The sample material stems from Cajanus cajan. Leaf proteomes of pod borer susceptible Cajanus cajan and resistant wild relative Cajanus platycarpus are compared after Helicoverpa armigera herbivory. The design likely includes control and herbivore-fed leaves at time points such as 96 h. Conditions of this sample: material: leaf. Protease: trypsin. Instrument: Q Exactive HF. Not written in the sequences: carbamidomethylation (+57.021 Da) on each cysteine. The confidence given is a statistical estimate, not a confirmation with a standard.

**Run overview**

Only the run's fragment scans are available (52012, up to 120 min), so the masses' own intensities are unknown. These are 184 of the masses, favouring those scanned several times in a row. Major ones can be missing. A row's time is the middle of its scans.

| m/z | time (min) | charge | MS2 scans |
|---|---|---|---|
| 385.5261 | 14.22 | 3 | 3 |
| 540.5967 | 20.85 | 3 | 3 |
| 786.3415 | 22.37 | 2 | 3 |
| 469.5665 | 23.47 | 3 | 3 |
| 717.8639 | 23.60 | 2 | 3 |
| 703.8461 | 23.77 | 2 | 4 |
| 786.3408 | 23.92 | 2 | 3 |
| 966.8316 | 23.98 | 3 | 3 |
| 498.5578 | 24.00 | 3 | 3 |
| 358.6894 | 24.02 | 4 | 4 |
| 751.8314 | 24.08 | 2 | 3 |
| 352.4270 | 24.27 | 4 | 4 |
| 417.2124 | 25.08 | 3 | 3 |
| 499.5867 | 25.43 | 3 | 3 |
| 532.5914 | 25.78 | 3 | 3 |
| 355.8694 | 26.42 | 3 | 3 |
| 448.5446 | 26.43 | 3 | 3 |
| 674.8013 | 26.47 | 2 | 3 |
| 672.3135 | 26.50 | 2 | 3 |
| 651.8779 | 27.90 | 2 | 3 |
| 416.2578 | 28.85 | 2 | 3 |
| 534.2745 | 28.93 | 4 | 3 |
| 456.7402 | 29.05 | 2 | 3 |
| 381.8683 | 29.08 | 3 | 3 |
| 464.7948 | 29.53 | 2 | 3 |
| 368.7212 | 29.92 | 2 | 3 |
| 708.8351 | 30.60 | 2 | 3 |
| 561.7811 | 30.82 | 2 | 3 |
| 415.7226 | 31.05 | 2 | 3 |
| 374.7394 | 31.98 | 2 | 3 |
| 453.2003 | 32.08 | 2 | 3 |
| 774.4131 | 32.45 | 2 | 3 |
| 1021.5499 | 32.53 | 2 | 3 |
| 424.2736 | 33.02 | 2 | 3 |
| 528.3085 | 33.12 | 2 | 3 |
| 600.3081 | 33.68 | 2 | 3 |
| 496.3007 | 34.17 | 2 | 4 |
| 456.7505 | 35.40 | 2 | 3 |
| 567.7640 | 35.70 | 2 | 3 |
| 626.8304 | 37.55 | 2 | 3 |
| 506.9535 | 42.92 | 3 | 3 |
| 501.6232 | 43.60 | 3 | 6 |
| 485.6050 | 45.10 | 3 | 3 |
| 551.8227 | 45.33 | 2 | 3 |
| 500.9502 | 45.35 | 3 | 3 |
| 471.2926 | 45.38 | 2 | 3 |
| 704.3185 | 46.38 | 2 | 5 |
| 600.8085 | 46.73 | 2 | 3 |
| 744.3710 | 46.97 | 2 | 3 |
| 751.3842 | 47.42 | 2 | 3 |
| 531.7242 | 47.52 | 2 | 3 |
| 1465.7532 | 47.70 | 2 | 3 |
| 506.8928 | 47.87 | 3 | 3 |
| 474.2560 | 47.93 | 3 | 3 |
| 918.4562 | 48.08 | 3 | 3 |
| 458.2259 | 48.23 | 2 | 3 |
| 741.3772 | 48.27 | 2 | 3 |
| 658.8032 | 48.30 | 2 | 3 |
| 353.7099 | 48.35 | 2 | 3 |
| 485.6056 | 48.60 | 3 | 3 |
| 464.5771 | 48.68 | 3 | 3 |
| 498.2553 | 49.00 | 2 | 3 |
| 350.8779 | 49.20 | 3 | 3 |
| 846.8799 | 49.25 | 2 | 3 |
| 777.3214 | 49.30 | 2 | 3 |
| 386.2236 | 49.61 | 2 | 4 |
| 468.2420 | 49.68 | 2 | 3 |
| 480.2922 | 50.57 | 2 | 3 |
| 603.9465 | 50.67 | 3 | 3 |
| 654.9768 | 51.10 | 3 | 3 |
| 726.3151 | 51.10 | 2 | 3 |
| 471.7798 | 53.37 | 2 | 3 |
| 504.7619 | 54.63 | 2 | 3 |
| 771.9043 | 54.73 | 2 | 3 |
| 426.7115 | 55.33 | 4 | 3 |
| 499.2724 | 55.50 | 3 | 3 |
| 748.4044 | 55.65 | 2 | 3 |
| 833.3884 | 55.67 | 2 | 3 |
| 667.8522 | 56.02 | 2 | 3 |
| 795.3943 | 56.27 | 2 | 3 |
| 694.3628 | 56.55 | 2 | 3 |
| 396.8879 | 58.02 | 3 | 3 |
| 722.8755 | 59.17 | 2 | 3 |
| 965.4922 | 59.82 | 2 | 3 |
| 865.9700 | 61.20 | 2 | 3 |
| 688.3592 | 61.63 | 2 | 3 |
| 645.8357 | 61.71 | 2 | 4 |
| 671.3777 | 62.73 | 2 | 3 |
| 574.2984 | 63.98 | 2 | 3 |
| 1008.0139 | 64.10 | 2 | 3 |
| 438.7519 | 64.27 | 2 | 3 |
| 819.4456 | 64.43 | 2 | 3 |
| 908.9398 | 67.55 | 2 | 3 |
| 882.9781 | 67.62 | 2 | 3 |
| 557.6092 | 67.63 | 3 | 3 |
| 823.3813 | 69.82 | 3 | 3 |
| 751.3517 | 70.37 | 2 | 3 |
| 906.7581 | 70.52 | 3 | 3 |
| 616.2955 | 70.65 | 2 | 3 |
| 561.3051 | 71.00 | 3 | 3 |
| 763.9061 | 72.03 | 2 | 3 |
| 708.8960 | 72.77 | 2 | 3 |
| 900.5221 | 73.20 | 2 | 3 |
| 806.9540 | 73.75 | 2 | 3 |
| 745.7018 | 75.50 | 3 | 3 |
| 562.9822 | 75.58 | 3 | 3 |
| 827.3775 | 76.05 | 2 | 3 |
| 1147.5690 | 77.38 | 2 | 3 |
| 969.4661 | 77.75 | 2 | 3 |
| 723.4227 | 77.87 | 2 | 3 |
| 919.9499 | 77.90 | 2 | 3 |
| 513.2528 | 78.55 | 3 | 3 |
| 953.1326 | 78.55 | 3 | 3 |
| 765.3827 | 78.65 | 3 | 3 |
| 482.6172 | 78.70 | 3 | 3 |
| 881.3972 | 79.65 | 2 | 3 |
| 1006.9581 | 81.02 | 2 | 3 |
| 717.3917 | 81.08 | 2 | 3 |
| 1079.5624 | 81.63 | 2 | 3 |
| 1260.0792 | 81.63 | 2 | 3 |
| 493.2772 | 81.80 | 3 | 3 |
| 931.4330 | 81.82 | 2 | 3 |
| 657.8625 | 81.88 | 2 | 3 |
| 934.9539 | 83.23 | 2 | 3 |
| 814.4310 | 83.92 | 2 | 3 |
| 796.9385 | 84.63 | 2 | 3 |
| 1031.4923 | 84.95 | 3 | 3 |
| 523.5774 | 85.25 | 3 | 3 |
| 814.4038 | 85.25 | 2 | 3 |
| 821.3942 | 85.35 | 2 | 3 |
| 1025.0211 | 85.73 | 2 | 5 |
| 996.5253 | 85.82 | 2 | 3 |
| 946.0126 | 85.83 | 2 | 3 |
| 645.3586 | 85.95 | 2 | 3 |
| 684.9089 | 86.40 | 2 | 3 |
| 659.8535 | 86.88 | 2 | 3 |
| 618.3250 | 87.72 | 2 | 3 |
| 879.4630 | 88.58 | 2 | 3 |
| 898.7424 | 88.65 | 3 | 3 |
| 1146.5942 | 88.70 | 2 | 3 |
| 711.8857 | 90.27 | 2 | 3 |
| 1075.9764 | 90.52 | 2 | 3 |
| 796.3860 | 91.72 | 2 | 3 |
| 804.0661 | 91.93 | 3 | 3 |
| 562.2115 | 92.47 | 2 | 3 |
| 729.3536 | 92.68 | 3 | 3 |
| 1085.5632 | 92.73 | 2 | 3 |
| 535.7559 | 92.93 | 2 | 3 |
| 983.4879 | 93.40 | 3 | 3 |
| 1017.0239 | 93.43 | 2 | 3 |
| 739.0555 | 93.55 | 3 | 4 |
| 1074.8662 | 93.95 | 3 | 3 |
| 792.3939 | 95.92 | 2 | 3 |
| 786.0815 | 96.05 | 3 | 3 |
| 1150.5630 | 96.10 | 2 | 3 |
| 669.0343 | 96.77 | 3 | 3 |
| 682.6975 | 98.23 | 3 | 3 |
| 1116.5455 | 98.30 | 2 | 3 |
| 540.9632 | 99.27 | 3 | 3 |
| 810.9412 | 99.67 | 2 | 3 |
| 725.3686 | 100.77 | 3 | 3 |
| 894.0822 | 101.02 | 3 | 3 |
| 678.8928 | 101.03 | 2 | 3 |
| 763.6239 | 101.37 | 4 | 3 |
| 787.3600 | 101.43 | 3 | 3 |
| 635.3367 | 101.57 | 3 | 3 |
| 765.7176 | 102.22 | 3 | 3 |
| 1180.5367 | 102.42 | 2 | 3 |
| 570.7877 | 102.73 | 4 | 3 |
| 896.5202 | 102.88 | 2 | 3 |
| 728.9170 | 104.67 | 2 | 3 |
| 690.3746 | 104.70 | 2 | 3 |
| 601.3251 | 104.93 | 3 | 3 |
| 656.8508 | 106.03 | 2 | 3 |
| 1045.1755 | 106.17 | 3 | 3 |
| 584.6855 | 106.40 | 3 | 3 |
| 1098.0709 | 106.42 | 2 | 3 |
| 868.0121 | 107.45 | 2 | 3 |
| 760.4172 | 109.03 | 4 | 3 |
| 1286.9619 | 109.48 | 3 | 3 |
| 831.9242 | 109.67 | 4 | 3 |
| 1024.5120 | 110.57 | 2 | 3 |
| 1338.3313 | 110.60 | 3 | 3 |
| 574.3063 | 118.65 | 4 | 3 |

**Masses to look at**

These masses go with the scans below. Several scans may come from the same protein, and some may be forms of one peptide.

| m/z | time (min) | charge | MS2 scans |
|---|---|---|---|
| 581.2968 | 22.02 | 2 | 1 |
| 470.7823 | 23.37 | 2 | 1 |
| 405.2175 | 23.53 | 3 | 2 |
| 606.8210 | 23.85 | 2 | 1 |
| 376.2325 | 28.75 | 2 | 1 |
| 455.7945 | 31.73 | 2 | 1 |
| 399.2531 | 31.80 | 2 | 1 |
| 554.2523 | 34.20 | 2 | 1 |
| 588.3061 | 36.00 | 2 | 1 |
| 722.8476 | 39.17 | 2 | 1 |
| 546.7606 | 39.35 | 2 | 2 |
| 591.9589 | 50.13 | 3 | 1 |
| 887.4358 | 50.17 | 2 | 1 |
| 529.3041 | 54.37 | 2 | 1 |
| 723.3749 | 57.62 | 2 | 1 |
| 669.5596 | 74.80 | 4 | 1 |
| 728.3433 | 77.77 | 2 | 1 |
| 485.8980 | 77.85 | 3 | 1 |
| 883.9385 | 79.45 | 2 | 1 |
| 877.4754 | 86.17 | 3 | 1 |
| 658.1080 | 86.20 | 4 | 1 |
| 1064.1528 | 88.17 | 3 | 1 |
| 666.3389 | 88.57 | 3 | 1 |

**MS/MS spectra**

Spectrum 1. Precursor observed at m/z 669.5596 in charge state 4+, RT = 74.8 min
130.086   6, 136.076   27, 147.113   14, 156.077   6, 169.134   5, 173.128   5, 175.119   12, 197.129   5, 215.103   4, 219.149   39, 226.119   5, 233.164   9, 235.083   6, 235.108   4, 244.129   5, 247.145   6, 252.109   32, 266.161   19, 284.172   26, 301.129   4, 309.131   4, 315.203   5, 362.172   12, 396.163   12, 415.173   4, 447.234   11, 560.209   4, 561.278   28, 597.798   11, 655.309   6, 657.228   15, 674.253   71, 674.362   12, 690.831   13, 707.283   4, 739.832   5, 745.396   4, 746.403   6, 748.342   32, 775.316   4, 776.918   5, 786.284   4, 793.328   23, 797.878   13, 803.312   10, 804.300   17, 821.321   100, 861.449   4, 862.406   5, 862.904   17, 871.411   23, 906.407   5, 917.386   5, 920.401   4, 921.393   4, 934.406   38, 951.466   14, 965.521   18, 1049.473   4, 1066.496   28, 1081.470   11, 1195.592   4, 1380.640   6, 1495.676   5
Marked peaks:
y1 +K	147.113
y2 +H	284.172
y3 +Y	447.234
y4 +N	561.278
y5 +I	674.362
y7 +NY	951.466
y8 +D	1066.496
y9(2+) +K	597.798
y10(2+) +D	655.309
y11(2+) +A	690.831
y12 +D	1495.676
y12(2+)	748.342
y13(2+) +V	797.878
y14(2+) +F	871.411
b2 +NH	252.109
b3 +G	309.131
b4 +S	396.163
b6 +YD	674.253
b7 +F	821.321
b8 +I	934.406
b9 +F	1081.470
y1-NH3	130.086
y2-H2O	266.161
y8-NH3	1049.473
y12-NH3(2+)	739.832
y14-H2O(2+)	862.406
y14-NH3(2+)	862.904
b2-NH3	235.083
b6-NH3	657.228
b7-H2O	803.312
b7-NH3	804.300
b8-NH3	917.386
a7	793.328
a8	906.407
int. VD	215.103
int. FV-CO	219.149
int. DK	244.129
int. FV	247.145
int. YH	301.129
int. FVD	362.172
int. NYH	415.173
Imm-Y	136.076
Best hit: NHGSYDFIFVDADKDNYINYHK 0.99
From: caffeoyl-CoA O-methyltransferase (KK1_032882, A0A151RSQ3)

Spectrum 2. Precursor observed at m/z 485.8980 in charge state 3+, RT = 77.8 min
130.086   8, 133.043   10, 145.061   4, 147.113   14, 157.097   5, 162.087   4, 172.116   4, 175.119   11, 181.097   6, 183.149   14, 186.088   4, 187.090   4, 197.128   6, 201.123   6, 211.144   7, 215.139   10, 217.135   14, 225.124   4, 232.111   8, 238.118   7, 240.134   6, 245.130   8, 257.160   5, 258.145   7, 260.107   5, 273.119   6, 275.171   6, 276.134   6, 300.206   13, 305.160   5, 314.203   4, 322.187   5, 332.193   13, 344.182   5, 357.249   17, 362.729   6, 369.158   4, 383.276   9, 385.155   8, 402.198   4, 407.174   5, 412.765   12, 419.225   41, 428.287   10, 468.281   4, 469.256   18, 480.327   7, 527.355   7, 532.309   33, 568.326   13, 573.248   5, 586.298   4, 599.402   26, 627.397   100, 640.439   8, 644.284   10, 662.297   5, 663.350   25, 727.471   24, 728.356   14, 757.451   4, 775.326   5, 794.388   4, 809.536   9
Marked peaks:
y1 +K	147.113
y2 +Q	275.171
y3 +G	332.193
y4 +S	419.225
y5 +I	532.309
y6 +M	663.350
y7 +M	794.388
b7	662.297
y1-NH3	130.086
y2-H2O	257.160
y2-NH3	258.145
y4-NH3	402.198
b4-H2O	369.158
b6-H2O	573.248
b7-H2O	644.284
b8-H2O	775.326
int. GAM	260.107
int. SGQ	273.119
int. FGA	276.134
int. FGAM	407.174
Best hit: MGPTFGAMMISGQK 0.99
From: Thiamine thiazole synthase, chloroplastic (THI1, A0A151SKJ6)
Likely co-fragmented peptide: FPSLVAPIK, charge 2, m/z 486.30; its peaks: b2 245.130, y3 357.249, y4 428.287, y5 527.355, y6 640.439, y7 727.471

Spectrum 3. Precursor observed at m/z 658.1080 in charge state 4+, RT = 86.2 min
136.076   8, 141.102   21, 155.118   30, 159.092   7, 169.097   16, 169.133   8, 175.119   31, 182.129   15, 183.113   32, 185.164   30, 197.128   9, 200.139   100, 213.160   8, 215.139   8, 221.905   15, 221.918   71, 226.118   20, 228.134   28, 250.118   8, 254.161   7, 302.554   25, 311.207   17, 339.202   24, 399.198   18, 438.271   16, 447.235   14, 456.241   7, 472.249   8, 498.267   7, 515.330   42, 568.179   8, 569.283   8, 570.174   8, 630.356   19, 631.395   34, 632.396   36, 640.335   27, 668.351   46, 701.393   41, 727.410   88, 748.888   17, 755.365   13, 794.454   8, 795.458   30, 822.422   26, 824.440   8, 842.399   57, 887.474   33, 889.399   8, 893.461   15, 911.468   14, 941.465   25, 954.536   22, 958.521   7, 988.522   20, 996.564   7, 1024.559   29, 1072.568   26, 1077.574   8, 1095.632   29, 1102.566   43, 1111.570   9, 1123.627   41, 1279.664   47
Marked peaks:
y3 +HDK	399.198
y4 +V	498.267
y7 +GAE	755.365
y8 +S	842.399
y9 +V	941.465
y11 +GL	1111.570
y13 +PA	1279.664
y13(2+)	640.335
b2 +NI	228.134
y18-H2O(2+)	887.474
a2	200.139
int. PAG	226.118
int. PAGL	339.202
int. PAGLV	438.271
Imm-Y	136.076
Best hit: NIPRPPYVNSIVPAGLVSGAEVHDK 0.90
From: Methionine aminopeptidase (KK1_013166, A0A151TIG9)

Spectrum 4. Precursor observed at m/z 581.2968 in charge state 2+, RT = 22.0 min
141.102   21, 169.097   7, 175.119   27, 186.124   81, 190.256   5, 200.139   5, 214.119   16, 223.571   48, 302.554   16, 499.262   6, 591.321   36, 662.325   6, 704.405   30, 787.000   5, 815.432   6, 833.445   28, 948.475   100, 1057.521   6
Marked peaks:
y1 +R	175.119
y5	591.321
y6 +L	704.405
y7 +E	833.445
y8 +D	948.475
b2 +NV	214.119
y7-H2O	815.432
a2	186.124
Best hit: NVDELSNSKR 0.99
From: Methionine aminopeptidase (KK1_013166, A0A151TIG9)

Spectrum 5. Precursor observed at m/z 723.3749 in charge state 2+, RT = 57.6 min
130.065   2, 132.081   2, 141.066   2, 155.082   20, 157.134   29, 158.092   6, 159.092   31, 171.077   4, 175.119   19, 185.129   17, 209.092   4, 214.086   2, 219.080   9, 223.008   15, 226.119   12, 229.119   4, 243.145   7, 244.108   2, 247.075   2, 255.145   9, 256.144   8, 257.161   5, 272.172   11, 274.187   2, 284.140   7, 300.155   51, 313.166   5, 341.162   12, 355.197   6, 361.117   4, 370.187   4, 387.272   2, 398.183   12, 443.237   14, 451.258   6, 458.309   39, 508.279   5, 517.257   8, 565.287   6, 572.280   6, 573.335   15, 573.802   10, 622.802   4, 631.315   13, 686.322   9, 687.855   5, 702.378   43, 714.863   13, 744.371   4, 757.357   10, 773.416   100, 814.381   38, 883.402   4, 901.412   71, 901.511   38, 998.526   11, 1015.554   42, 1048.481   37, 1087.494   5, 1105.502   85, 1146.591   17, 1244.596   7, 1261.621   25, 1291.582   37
Marked peaks:
y1 +R	175.119
y2 +V	274.187
y3 +I	387.272
y4 +A	458.309
y5 +D	573.335
y6 +E	702.378
y7 +A	773.416
y8 +K	901.511
y8(2+)	451.258
y9 +N	1015.554
y9(2+)	508.279
y10 +M	1146.591
y10(2+)	573.802
y11 +D	1261.621
y11(2+)	631.315
y12(2+) +L	687.855
b2 +AL	185.129
b3 +D	300.155
b7	744.371
y1-NH3	158.092
y2-NH3	257.161
y9-NH3	998.526
y10-NH3(2+)	565.287
y11-NH3	1244.596
y11-NH3(2+)	622.802
a2	157.134
parent-NH3(2+)	714.863
int. DM-CO	219.080
int. LD	229.119
int. NK	243.145
int. DM	247.075
int. DMN	361.117
Best hit: ALDMNKAEDAIVR 0.99
From: Thiamine thiazole synthase, chloroplastic (THI1, A0A151SKJ6)
Likely co-fragmented peptide: GPWGFSGANEGNPR, charge 2, m/z 723.33; its peaks: b2 155.082, y2 272.172, b3 341.162, b4 398.183, y4 443.237, y5 572.280, y6 686.322, y7 757.357, y8 814.381, y9 901.412, y10 1048.481, y11 1105.502, y12 1291.582

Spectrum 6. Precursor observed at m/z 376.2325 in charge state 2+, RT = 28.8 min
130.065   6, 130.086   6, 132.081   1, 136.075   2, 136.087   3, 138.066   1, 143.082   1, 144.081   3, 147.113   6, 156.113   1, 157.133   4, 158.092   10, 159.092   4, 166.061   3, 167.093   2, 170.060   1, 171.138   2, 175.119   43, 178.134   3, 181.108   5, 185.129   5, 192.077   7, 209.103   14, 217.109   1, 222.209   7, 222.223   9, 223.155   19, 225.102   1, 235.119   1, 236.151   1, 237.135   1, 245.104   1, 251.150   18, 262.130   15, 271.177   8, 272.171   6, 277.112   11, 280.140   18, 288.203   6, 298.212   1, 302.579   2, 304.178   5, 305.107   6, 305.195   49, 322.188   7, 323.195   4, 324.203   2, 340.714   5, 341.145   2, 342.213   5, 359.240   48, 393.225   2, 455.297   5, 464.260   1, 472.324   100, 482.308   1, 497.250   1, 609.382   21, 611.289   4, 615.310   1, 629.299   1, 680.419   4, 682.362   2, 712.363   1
Marked peaks:
y1 +R	175.119
y2 +L	288.203
y3 +A	359.240
y4 +L	472.324
y5 +H	609.382
y5(2+)	305.195
y6 +A	680.419
y6(2+)	340.714
b2 +AA	143.082
b3 +H	280.140
b4 +L	393.225
b5 +A	464.260
y1-NH3	158.092
y2-NH3	271.177
y3-NH3	342.213
y4-NH3	455.297
b3-H2O	262.130
int. LA-CO	157.133
int. AH-CO	181.108
int. LA	185.129
int. AH	209.103
int. HL-CO	223.155
int. HL	251.150
int. LAL	298.212
int. AHL	322.188
Best hit: AAHLALR 0.99
From: Thiamine thiazole synthase, chloroplastic (THI1, A0A151SKJ6)

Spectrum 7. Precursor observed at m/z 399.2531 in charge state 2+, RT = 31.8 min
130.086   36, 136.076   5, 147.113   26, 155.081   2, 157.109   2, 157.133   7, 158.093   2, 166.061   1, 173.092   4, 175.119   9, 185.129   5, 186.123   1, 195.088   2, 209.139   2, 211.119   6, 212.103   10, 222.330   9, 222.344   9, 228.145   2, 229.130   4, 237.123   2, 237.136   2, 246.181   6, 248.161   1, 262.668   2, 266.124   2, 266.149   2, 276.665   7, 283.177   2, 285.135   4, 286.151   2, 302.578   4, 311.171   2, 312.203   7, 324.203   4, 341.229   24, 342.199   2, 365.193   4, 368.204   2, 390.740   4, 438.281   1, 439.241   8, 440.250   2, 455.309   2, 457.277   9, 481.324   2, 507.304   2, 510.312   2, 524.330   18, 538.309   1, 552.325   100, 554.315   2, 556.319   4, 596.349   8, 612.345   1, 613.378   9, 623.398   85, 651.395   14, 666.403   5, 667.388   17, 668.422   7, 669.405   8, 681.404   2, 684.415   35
Marked peaks:
y1 +K	147.113
y2 +V	246.181
y4 +PN	457.277
y5 +R	613.378
y6 +A	684.415
b2 +LA	185.129
b3 +R	341.229
b4 +P	438.281
b5 +N	552.325
b5(2+)	276.665
b6 +V	651.395
y1-NH3	130.086
y4-NH3	440.250
y5-NH3	596.349
y6-NH3	667.388
b3-NH3	324.203
a2	157.133
a5	524.330
a6	623.398
parent-NH3(2+)	390.740
int. PN	212.103
int. AR	228.145
int. PNV	311.171
int. RPN	368.204
int. ARPN	439.241
Best hit: LARPNVK 0.99
From: Thiamine thiazole synthase, chloroplastic (THI1, A0A151SKJ6)

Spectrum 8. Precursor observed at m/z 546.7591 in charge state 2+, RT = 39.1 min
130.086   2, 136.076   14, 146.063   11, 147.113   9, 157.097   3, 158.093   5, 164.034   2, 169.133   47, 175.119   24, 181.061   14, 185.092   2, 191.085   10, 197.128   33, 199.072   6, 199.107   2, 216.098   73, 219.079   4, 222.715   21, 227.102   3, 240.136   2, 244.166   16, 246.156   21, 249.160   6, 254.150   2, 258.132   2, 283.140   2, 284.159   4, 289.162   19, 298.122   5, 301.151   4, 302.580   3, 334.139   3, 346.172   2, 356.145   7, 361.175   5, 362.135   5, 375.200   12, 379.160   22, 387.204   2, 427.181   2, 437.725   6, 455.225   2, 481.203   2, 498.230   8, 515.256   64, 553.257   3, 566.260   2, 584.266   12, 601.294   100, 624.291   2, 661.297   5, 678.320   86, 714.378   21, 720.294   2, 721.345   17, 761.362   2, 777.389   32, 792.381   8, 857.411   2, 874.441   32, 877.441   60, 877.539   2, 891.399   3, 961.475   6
Marked peaks:
y1 +R	175.119
y2 +N	289.162
y4 +PE	515.256
y4(2+)	258.132
y5 +Y	678.320
y6 +V	777.389
y7 +P	874.441
y7(2+)	437.725
y8 +S	961.475
b2 +MS	219.079
y1-NH3	158.093
y4-NH3	498.230
y5-NH3	661.297
y7-NH3	857.411
b3-H2O	298.122
a2	191.085
int. SPV	284.159
Imm-Y	136.076
Best hit: MSPVYPENR 0.99
From: Cell division protein ftsZ (KK1_046859, A0A151UII9)
Likely co-fragmented peptide: SQYIPEEAR, charge 2, m/z 546.77; its peaks: b2 216.098, y2 246.156, y3 375.200, b3 379.160, y5 601.294, y6 714.378, y7 877.441

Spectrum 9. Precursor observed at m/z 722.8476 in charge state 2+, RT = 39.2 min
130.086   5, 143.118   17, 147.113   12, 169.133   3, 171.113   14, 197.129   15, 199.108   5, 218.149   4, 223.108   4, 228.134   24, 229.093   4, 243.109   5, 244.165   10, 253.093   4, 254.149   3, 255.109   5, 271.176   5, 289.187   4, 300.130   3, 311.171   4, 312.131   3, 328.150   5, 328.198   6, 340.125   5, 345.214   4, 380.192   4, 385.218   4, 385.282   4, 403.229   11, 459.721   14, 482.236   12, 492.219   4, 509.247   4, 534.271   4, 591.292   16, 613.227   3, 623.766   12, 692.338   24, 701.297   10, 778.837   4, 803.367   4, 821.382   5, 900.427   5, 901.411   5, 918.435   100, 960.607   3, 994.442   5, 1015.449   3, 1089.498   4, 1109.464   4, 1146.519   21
Marked peaks:
y1 +K	147.113
y2 +A	218.149
y3 +A	289.187
y4 +N	403.229
y5 +M	534.271
y6 +G	591.292
y7 +T	692.338
y8 +E	821.382
y9 +P	918.435
y9(2+)	459.721
y11 +GN	1089.498
y12 +G	1146.519
b2 +GL	171.113
b3 +G	228.134
y1-NH3	130.086
y3-H2O	271.176
y4-H2O	385.218
y8-H2O	803.367
y9-H2O	900.427
y9-NH3	901.411
y10-NH3	1015.449
b7-H2O	509.247
a2	143.118
int. GGN	229.093
int. GAGG	243.109
int. AGGN	300.130
int. PET	328.150
Best hit: GLGAGGNPETGMNAAK 0.99
From: Cell division protein ftsZ (KK1_046859, A0A151UII9)

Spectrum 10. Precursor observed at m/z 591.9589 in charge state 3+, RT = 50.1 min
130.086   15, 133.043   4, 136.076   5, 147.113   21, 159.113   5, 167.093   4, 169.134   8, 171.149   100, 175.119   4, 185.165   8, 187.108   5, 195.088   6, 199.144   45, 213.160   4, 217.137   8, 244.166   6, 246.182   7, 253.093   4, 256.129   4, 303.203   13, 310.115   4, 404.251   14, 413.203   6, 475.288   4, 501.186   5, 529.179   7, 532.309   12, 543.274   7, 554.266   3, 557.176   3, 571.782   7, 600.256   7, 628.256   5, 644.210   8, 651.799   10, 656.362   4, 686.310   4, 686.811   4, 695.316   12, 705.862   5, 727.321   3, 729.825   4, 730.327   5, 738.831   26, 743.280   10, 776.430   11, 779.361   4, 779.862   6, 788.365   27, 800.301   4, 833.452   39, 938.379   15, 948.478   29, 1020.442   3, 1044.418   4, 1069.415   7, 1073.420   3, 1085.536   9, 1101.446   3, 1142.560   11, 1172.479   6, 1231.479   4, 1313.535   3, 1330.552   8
Marked peaks:
y1 +K	147.113
y2 +V	246.182
y3 +G	303.203
y4 +T	404.251
y5 +A	475.288
y6 +G	532.309
y8 +PF	776.430
y9 +G	833.452
y10 +D	948.478
y11 +H	1085.536
y11(2+)	543.274
y12 +G	1142.560
y12(2+)	571.782
y13(2+) +C	651.799
y14(2+) +S	695.316
y15(2+) +S	738.831
y16(2+) +V	788.365
b2 +VV	199.144
y1-NH3	130.086
y14-H2O(2+)	686.310
y15-H2O(2+)	729.825
y16-H2O(2+)	779.361
a2	171.149
int. VS-CO	159.113
int. GH-CO	167.093
int. VS	187.108
int. GH	195.088
int. HD	253.093
int. GHD	310.115
Imm-C(cam)	133.043
y14-H2O(2+) 13C	686.811
y15-H2O(2+) 13C	730.327
y16-H2O(2+) 13C	779.862
Best hit: VVVSSCGHDGPFGATGVK 0.99
From: Thiamine thiazole synthase, chloroplastic (THI1, A0A151SKJ6)

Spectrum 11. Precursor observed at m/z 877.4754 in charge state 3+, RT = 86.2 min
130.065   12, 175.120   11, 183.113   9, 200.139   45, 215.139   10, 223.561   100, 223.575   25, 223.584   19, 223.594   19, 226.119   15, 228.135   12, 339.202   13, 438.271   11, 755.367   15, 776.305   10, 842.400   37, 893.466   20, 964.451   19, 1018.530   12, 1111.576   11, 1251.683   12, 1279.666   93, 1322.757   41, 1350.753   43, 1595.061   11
Marked peaks:
y7	755.367
y8 +S	842.400
y11 +GLV	1111.576
y13 +PA	1279.666
b2 +NI	228.135
b11	1251.683
b12 +V	1350.753
a2	200.139
a12	1322.757
int. PAG	226.119
int. PAGL	339.202
int. PAGLV	438.271
Best hit: NIPRPPYVNSIVPAGLVSGAEVHDK as its M+1 isotope 0.90
From: Methionine aminopeptidase (KK1_013166, A0A151TIG9)

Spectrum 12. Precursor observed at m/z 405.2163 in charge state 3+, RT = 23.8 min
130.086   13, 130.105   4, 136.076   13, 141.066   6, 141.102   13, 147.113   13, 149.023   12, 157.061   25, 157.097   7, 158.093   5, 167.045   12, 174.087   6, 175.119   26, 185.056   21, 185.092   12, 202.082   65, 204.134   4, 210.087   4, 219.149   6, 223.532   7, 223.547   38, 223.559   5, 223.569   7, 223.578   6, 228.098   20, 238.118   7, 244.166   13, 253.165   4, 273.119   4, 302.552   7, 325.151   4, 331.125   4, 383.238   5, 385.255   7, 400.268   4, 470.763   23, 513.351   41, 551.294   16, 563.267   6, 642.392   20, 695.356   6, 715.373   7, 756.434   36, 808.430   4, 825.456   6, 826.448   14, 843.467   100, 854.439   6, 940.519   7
Marked peaks:
y1 +K	147.113
y2 +P	244.166
y3 +R	400.268
y4 +L	513.351
y5 +E	642.392
y6 +N	756.434
y7 +S	843.467
y8 +P	940.519
y8(2+)	470.763
b2 +SN	202.082
b3 +A	273.119
y1-NH3	130.086
y3-NH3	383.238
y7-H2O	825.456
y7-NH3	826.448
b2-NH3	185.056
a2	174.087
int. PS-CO	157.097
int. PS	185.092
int. SNE	331.125
Best hit: SNAPSNELRPK as its M+1 isotope 0.99
From: mannosyl-glycoprotein endo-beta-N-acetylglucosaminidase (KK1_005704, A0A151U1F4)

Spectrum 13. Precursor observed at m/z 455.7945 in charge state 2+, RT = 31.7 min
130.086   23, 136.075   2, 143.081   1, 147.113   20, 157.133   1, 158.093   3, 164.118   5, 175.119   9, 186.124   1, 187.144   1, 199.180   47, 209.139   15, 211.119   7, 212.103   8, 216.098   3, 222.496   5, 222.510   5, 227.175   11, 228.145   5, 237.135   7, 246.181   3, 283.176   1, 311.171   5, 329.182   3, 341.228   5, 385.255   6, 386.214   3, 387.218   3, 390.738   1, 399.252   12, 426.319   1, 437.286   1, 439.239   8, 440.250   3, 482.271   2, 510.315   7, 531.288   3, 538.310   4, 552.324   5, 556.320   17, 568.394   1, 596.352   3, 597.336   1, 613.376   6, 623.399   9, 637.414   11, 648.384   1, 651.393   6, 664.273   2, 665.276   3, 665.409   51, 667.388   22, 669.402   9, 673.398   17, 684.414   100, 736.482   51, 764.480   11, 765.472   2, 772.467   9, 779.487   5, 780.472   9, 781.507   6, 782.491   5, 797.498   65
Against scan 7, the neutral mass is about 113.08 Da heavier. Shared peaks include that scan's y1, y2, y5 and y6. Shifted by that mass: scan 7's b5 to 665.409 (b6 here), b6 to 764.480 (b7 here).
Marked peaks:
y1 +K	147.113
y2 +V	246.181
y5 +RPN	613.376
y6 +A	684.414
y7 +L	797.498
y7(2+)	399.252
b2 +LL	227.175
b6	665.409
b7 +V	764.480
y1-NH3	130.086
y4-NH3	440.250
y5-NH3	596.352
y6-NH3	667.388
y7-NH3	780.472
y7-NH3(2+)	390.738
b4-NH3	437.286
b6-NH3	648.384
a2	199.180
a6	637.414
a7	736.482
int. PN	212.103
int. AR	228.145
int. PNV	311.171
int. LAR	341.228
int. ARPN	439.239
Best hit: LLARPNVK 0.98
From: Thiamine thiazole synthase, chloroplastic (THI1, A0A151SKJ6)

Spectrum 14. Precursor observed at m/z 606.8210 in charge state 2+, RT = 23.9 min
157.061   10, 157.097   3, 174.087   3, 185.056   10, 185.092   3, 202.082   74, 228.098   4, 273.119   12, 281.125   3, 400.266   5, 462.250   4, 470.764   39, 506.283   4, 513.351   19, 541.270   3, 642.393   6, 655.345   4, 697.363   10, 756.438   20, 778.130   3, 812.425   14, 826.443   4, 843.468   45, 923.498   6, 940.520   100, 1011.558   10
Marked peaks:
y3 +RPK	400.266
y4 +L	513.351
y5 +E	642.393
y6 +N	756.438
y7 +S	843.468
y8 +P	940.520
y8(2+)	470.764
y9 +A	1011.558
y9(2+)	506.283
b2 +SN	202.082
b3 +A	273.119
y7-NH3	826.443
y8-NH3	923.498
y8-NH3(2+)	462.250
b2-NH3	185.056
a2	174.087
int. PS-CO	157.097
int. PS	185.092
int. PSNELR	697.363
Best hit: SNAPSNELRPK 0.99
From: mannosyl-glycoprotein endo-beta-N-acetylglucosaminidase (KK1_005704, A0A151U1F4)

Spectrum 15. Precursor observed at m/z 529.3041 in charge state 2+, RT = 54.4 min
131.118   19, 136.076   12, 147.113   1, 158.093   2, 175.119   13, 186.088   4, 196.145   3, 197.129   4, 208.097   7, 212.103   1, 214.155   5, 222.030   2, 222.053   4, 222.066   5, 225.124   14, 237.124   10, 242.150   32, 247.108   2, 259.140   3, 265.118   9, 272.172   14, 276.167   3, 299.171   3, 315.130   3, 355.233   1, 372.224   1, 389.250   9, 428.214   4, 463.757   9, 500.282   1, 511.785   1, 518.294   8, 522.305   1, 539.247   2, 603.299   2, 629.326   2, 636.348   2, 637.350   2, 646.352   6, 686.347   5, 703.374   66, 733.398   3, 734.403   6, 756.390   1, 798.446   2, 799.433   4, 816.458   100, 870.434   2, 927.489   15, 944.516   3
Marked peaks:
y1 +R	175.119
y2 +T	276.167
y3 +L	389.250
y4 +E	518.294
y5 +Q	646.352
y6 +G	703.374
y7 +I	816.458
y8 +Q	944.516
b2 +LQ	242.150
b3 +I	355.233
y1-NH3	158.093
y2-NH3	259.140
y3-NH3	372.224
y4-H2O	500.282
y5-NH3	629.326
y6-NH3	686.347
y7-H2O	798.446
y7-NH3	799.433
y8-NH3	927.489
y8-H2O(2+)	463.757
b2-NH3	225.124
b5-H2O	522.305
a2	214.155
int. GQ	186.088
int. QIG	299.171
int. GQE	315.130
int. IGQE	428.214
Best hit: LQIGQELTR 0.99
From: Cell division protein ftsZ (KK1_046859, A0A151UII9)

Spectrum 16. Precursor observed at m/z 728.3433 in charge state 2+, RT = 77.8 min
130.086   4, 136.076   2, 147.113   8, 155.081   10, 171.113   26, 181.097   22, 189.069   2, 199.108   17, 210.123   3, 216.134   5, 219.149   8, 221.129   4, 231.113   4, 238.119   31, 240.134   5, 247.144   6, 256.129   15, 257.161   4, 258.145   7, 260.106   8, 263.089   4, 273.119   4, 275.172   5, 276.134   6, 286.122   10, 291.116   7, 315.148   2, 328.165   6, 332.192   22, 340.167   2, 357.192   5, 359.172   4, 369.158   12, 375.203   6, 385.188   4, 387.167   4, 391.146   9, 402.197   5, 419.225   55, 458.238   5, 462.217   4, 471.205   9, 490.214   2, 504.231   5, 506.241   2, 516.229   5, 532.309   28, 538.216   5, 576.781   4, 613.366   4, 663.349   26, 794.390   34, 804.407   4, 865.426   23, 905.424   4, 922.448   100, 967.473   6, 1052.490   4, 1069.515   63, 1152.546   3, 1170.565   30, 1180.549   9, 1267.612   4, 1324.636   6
The same neutral mass as scan 2, at another charge and at about the same time. Shared peaks include scan 2's y1, y2, y3, y4, y5, y6 and y7.
Marked peaks:
y1 +K	147.113
y2 +Q	275.172
y3 +G	332.192
y4 +S	419.225
y5 +I	532.309
y6 +M	663.349
y7 +M	794.390
y8 +A	865.426
y9 +G	922.448
y10 +F	1069.515
y11 +T	1170.565
y12 +P	1267.612
y13 +G	1324.636
b2 +MG	189.069
b3 +P	286.122
b4 +T	387.167
y1-NH3	130.086
y2-H2O	257.161
y2-NH3	258.145
y4-NH3	402.197
y9-NH3	905.424
y10-NH3	1052.490
y11-H2O	1152.546
y11-H2O(2+)	576.781
b4-H2O	369.158
b5-H2O	516.229
a4	359.172
int. GP	155.081
int. PT-CO	171.113
int. PT-H2O	181.097
int. PT	199.108
int. GPT-H2O	238.119
int. GPT	256.129
int. GAM	260.106
int. MM	263.089
int. SGQ	273.119
int. FGA	276.134
int. GAMM	391.146
Best hit: MGPTFGAMMISGQK 0.99
From: Thiamine thiazole synthase, chloroplastic (THI1, A0A151SKJ6)

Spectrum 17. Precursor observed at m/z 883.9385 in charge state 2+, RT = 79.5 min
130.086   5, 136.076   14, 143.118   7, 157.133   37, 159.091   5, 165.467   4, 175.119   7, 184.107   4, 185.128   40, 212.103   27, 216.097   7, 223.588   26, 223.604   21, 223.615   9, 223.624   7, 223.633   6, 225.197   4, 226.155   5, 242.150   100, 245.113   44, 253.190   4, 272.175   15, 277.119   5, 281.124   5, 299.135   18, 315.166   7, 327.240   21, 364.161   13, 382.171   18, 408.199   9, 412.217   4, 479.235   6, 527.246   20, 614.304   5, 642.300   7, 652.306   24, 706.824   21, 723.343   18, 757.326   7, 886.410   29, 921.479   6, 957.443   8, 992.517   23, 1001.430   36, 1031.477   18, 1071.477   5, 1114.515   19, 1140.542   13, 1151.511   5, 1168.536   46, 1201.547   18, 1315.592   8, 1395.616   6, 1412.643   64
Marked peaks:
y2 +PE	245.113
y3 +H	382.171
y6 +GNV	652.306
y7 +A	723.343
y8 +Y	886.410
y9 +D	1001.430
y10 +L	1114.515
y11 +S	1201.547
y12 +N	1315.592
y13 +P	1412.643
y13(2+)	706.824
b2 +AL	185.128
b3 +G	242.150
y3-H2O	364.161
y13-NH3	1395.616
a2	157.133
int. PN-CO	184.107
int. PN	212.103
int. PNS-H2O	281.124
int. PNS	299.135
int. NSL	315.166
int. GNVH	408.199
int. LPNS	412.217
int. PNSLD	527.246
Imm-Y	136.076
Best hit: ALGLPNSLDYAGNVHPE 0.99
From: Thiamine thiazole synthase, chloroplastic (THI1, A0A151SKJ6)

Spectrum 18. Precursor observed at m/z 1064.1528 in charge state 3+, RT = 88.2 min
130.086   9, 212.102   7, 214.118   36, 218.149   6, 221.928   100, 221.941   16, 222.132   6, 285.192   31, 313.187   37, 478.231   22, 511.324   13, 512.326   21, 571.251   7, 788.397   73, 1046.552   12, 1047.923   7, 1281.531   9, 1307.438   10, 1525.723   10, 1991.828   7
Marked peaks:
y2 +AK	218.149
y4 +ME	478.231
y7 +PNV	788.397
y11	1281.531
y18(2+)	1047.923
b3 +VGG	214.118
b4 +V	313.187
y1-NH3	130.086
a4	285.192
int. PN	212.102
int. PNVME	571.251
Best hit: VGGVVTNWALVSMNHDTQSCMDPNVMEAK 0.90
From: Thiamine thiazole synthase, chloroplastic (THI1, A0A151SKJ6)

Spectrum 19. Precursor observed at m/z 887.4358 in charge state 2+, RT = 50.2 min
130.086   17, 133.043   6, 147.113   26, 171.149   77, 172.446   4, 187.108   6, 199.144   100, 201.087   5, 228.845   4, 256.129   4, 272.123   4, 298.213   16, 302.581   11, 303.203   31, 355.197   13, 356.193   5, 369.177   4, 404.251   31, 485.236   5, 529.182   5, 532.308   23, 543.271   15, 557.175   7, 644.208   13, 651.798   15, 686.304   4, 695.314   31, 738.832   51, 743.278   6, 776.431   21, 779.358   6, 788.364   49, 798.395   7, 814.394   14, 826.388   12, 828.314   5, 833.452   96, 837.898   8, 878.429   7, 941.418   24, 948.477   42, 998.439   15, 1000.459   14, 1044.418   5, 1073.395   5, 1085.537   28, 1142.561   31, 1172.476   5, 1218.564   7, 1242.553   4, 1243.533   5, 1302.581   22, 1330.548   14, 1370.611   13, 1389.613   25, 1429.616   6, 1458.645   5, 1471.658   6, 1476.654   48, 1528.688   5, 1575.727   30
The same neutral mass as scan 10, in a different charge state and at about the same time. The peaks in common include that scan's y10, y11, y11(2+), y12, y13(2+), y14(2+), y15(2+) and y16(2+).
Marked peaks:
y1 +K	147.113
y3 +GV	303.203
y4 +T	404.251
y6 +GA	532.308
y8 +PF	776.431
y9 +G	833.452
y10 +D	948.477
y11 +H	1085.537
y11(2+)	543.271
y12 +G	1142.561
y13 +C	1302.581
y13(2+)	651.798
y14 +S	1389.613
y14(2+)	695.314
y15 +S	1476.654
y15(2+)	738.832
y16 +V	1575.727
y16(2+)	788.364
y17(2+) +V	837.898
b2 +VV	199.144
b3 +V	298.213
b8	826.388
b9 +D	941.418
b10 +G	998.439
b12 +PF	1242.553
b14 +GA	1370.611
b15 +T	1471.658
b16 +G	1528.688
y1-NH3	130.086
y14-H2O(2+)	686.304
y15-H2O	1458.645
y16-H2O(2+)	779.358
a2	171.149
a8	798.395
parent-H2O(2+)	878.429
int. VS	187.108
Imm-C(cam)	133.043
Best hit: VVVSSCGHDGPFGATGVK 0.99
From: Thiamine thiazole synthase, chloroplastic (THI1, A0A151SKJ6)

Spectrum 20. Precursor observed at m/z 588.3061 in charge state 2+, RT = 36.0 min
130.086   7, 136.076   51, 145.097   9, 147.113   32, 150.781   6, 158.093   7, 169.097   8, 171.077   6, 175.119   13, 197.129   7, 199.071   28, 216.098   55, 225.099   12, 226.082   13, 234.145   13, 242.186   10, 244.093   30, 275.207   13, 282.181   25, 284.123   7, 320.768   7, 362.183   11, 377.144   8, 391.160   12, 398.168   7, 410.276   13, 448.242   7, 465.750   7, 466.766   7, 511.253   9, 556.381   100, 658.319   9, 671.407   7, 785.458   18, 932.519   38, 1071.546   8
Marked peaks:
y1 +K	147.113
y2 +K	275.207
y5 +PAL	556.381
y6 +D	671.407
y7 +N	785.458
y8 +F	932.519
y8(2+)	466.766
b2 +NE	244.093
b3 +F	391.160
y1-NH3	130.086
b2-H2O	226.082
a2	216.098
int. PA	169.097
int. LK	242.186
int. PAL	282.181
int. DPA	284.123
int. FND	377.144
int. NDPA	398.168
int. PALK	410.276
Best hit: NEFNDPALKK 0.99
From: Eukaryotic translation initiation factor 3 subunit K (KK1_004070, A0A151SSR5)

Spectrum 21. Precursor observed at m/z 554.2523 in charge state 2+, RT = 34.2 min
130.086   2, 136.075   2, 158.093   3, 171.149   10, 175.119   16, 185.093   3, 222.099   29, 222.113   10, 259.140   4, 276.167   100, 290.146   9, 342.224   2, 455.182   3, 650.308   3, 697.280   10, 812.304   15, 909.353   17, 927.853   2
Marked peaks:
y1 +R	175.119
y2 +D	290.146
y5 +EYD	697.280
y6 +D	812.304
y7 +P	909.353
y7(2+)	455.182
y1-NH3	158.093
a2	171.149
Imm-Y	136.075
Best hit: VVPDEYDDR 0.95
From: Fiber protein Fb34 (KK1_007835, A0A151U725)

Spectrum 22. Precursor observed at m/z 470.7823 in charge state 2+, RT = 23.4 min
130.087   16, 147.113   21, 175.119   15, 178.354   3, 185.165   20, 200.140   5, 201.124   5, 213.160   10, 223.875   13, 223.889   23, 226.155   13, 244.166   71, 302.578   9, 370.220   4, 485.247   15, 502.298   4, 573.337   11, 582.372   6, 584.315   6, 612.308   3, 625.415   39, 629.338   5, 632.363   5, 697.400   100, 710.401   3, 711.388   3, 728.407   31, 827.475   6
Marked peaks:
y1 +K	147.113
y2 +P	244.166
y5 +NRD	629.338
y6 +V	728.407
y7 +V	827.475
b2 +LV	213.160
b5 +VNR	582.372
b6 +D	697.400
y1-NH3	130.087
y2-H2O	226.155
y5-NH3	612.308
y6-H2O	710.401
a2	185.165
int. VNR	370.220
int. VNRD	485.247
Best hit: LVVNRDPK 0.99
From: Phosphotransferase (KK1_007563, A0A151U6F4)

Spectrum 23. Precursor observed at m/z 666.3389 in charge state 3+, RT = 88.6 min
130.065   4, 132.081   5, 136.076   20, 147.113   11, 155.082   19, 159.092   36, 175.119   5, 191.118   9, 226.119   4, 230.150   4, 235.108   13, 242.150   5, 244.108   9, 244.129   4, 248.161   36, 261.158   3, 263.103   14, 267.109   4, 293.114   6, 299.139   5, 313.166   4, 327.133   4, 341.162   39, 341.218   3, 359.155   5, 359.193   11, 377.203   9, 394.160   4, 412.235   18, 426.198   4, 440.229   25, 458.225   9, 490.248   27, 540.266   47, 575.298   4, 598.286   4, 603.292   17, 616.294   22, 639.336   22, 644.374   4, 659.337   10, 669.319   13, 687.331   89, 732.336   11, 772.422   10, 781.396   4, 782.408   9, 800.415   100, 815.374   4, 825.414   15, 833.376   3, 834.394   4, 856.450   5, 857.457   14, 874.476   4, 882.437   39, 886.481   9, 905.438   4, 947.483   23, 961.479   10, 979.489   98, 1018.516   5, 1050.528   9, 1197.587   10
Marked peaks:
y1 +K	147.113
y2 +T	248.161
y3 +E	377.203
y4 +Y	540.266
y5 +V	639.336
y6 +W	825.414
y7 +G	882.437
y8 +P	979.489
y8(2+)	490.248
y9 +A	1050.528
y10 +F	1197.587
b2 +KD	244.129
b3 +D	359.155
b4 +V	458.225
b6 +SA	616.294
b7 +A	687.331
b8 +I	800.415
b9 +F	947.483
b10 +A	1018.516
y2-H2O	230.150
y3-H2O	359.193
y8-H2O	961.479
b2-H2O	226.119
b6-H2O	598.286
b7-H2O	669.319
b8-H2O	782.408
a7	659.337
a8	772.422
int. PG	155.082
int. GW	244.108
int. IF	261.158
int. YE	293.114
int. PGW	341.162
int. YET	394.160
int. PGWV	440.229
int. PGWVY	603.292
int. PGWVYE	732.336
Imm-Y	136.076
Imm-W	159.092
Best hit: KDDVSAAIFAPGWVYETK 0.99
From: mannosyl-glycoprotein endo-beta-N-acetylglucosaminidase (KK1_005704, A0A151U1F4)

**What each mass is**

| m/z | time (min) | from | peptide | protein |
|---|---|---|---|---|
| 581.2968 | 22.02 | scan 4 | NVDELSNSKR | Methionine aminopeptidase (A0A151TIG9) |
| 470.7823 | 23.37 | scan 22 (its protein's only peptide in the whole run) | LVVNRDPK | Phosphotransferase (A0A151U6F4) (rests on one peptide) |
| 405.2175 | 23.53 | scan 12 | SNAPSNELRPK as its M+1 isotope | mannosyl-glycoprotein endo-beta-N-acetylglucosaminidase (A0A151U1F4) |
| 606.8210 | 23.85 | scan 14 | SNAPSNELRPK | mannosyl-glycoprotein endo-beta-N-acetylglucosaminidase (A0A151U1F4) |
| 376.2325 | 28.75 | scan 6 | AAHLALR | THI1 |
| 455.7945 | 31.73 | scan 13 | LLARPNVK | THI1 |
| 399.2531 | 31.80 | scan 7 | LARPNVK | THI1 |
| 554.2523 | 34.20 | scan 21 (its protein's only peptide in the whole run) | VVPDEYDDR | Fiber protein Fb34 (A0A151U725) (rests on one peptide) |
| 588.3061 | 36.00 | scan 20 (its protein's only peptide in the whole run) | NEFNDPALKK | Eukaryotic translation initiation factor 3 subunit K (A0A151SSR5) (rests on one peptide) |
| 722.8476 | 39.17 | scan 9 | GLGAGGNPETGMNAAK | Cell division protein ftsZ (A0A151UII9) |
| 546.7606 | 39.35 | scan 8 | MSPVYPENR | Cell division protein ftsZ (A0A151UII9) |
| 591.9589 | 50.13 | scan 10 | VVVSSCGHDGPFGATGVK | THI1 |
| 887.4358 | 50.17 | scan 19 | VVVSSCGHDGPFGATGVK | THI1 |
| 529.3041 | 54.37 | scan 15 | LQIGQELTR | Cell division protein ftsZ (A0A151UII9) |
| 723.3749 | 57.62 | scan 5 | ALDMNKAEDAIVR | THI1 |
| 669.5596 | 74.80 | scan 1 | NHGSYDFIFVDADKDNYINYHK | caffeoyl-CoA O-methyltransferase (A0A151RSQ3) |
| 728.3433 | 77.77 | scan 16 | MGPTFGAMMISGQK | THI1 |
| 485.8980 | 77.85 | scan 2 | MGPTFGAMMISGQK | THI1 |
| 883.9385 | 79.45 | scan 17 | ALGLPNSLDYAGNVHPE | THI1 |
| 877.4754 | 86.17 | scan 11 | NIPRPPYVNSIVPAGLVSGAEVHDK as its M+1 isotope | Methionine aminopeptidase (A0A151TIG9) |
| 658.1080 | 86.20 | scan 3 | NIPRPPYVNSIVPAGLVSGAEVHDK | Methionine aminopeptidase (A0A151TIG9) |
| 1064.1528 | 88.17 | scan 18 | VGGVVTNWALVSMNHDTQSCMDPNVMEAK | THI1 |
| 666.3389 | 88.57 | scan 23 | KDDVSAAIFAPGWVYETK | mannosyl-glycoprotein endo-beta-N-acetylglucosaminidase (A0A151U1F4) |

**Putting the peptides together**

- Scans 2, 5, 6, 7, 10, 13, 16, 17, 18 and 19: 8 peptides of Thiamine thiazole synthase, chloroplastic (THI1, A0A151SKJ6). These scans cover residues 167-174, 191-237, 253-265 and 290-327 of its 342 residues.
- Scans 3, 4 and 11: 2 peptides of Methionine aminopeptidase (KK1_013166, A0A151TIG9). These scans cover residues 64-73 and 90-114 of its 354 residues.
- Scans 8, 9 and 15: 3 peptides of Cell division protein ftsZ (KK1_046859, A0A151UII9). These scans cover residues 162-195 of its 482 residues.
- Scans 12, 14 and 23: 2 peptides of mannosyl-glycoprotein endo-beta-N-acetylglucosaminidase (KK1_005704, A0A151U1F4). These scans cover residues 222-239 and 446-456 of its 611 residues.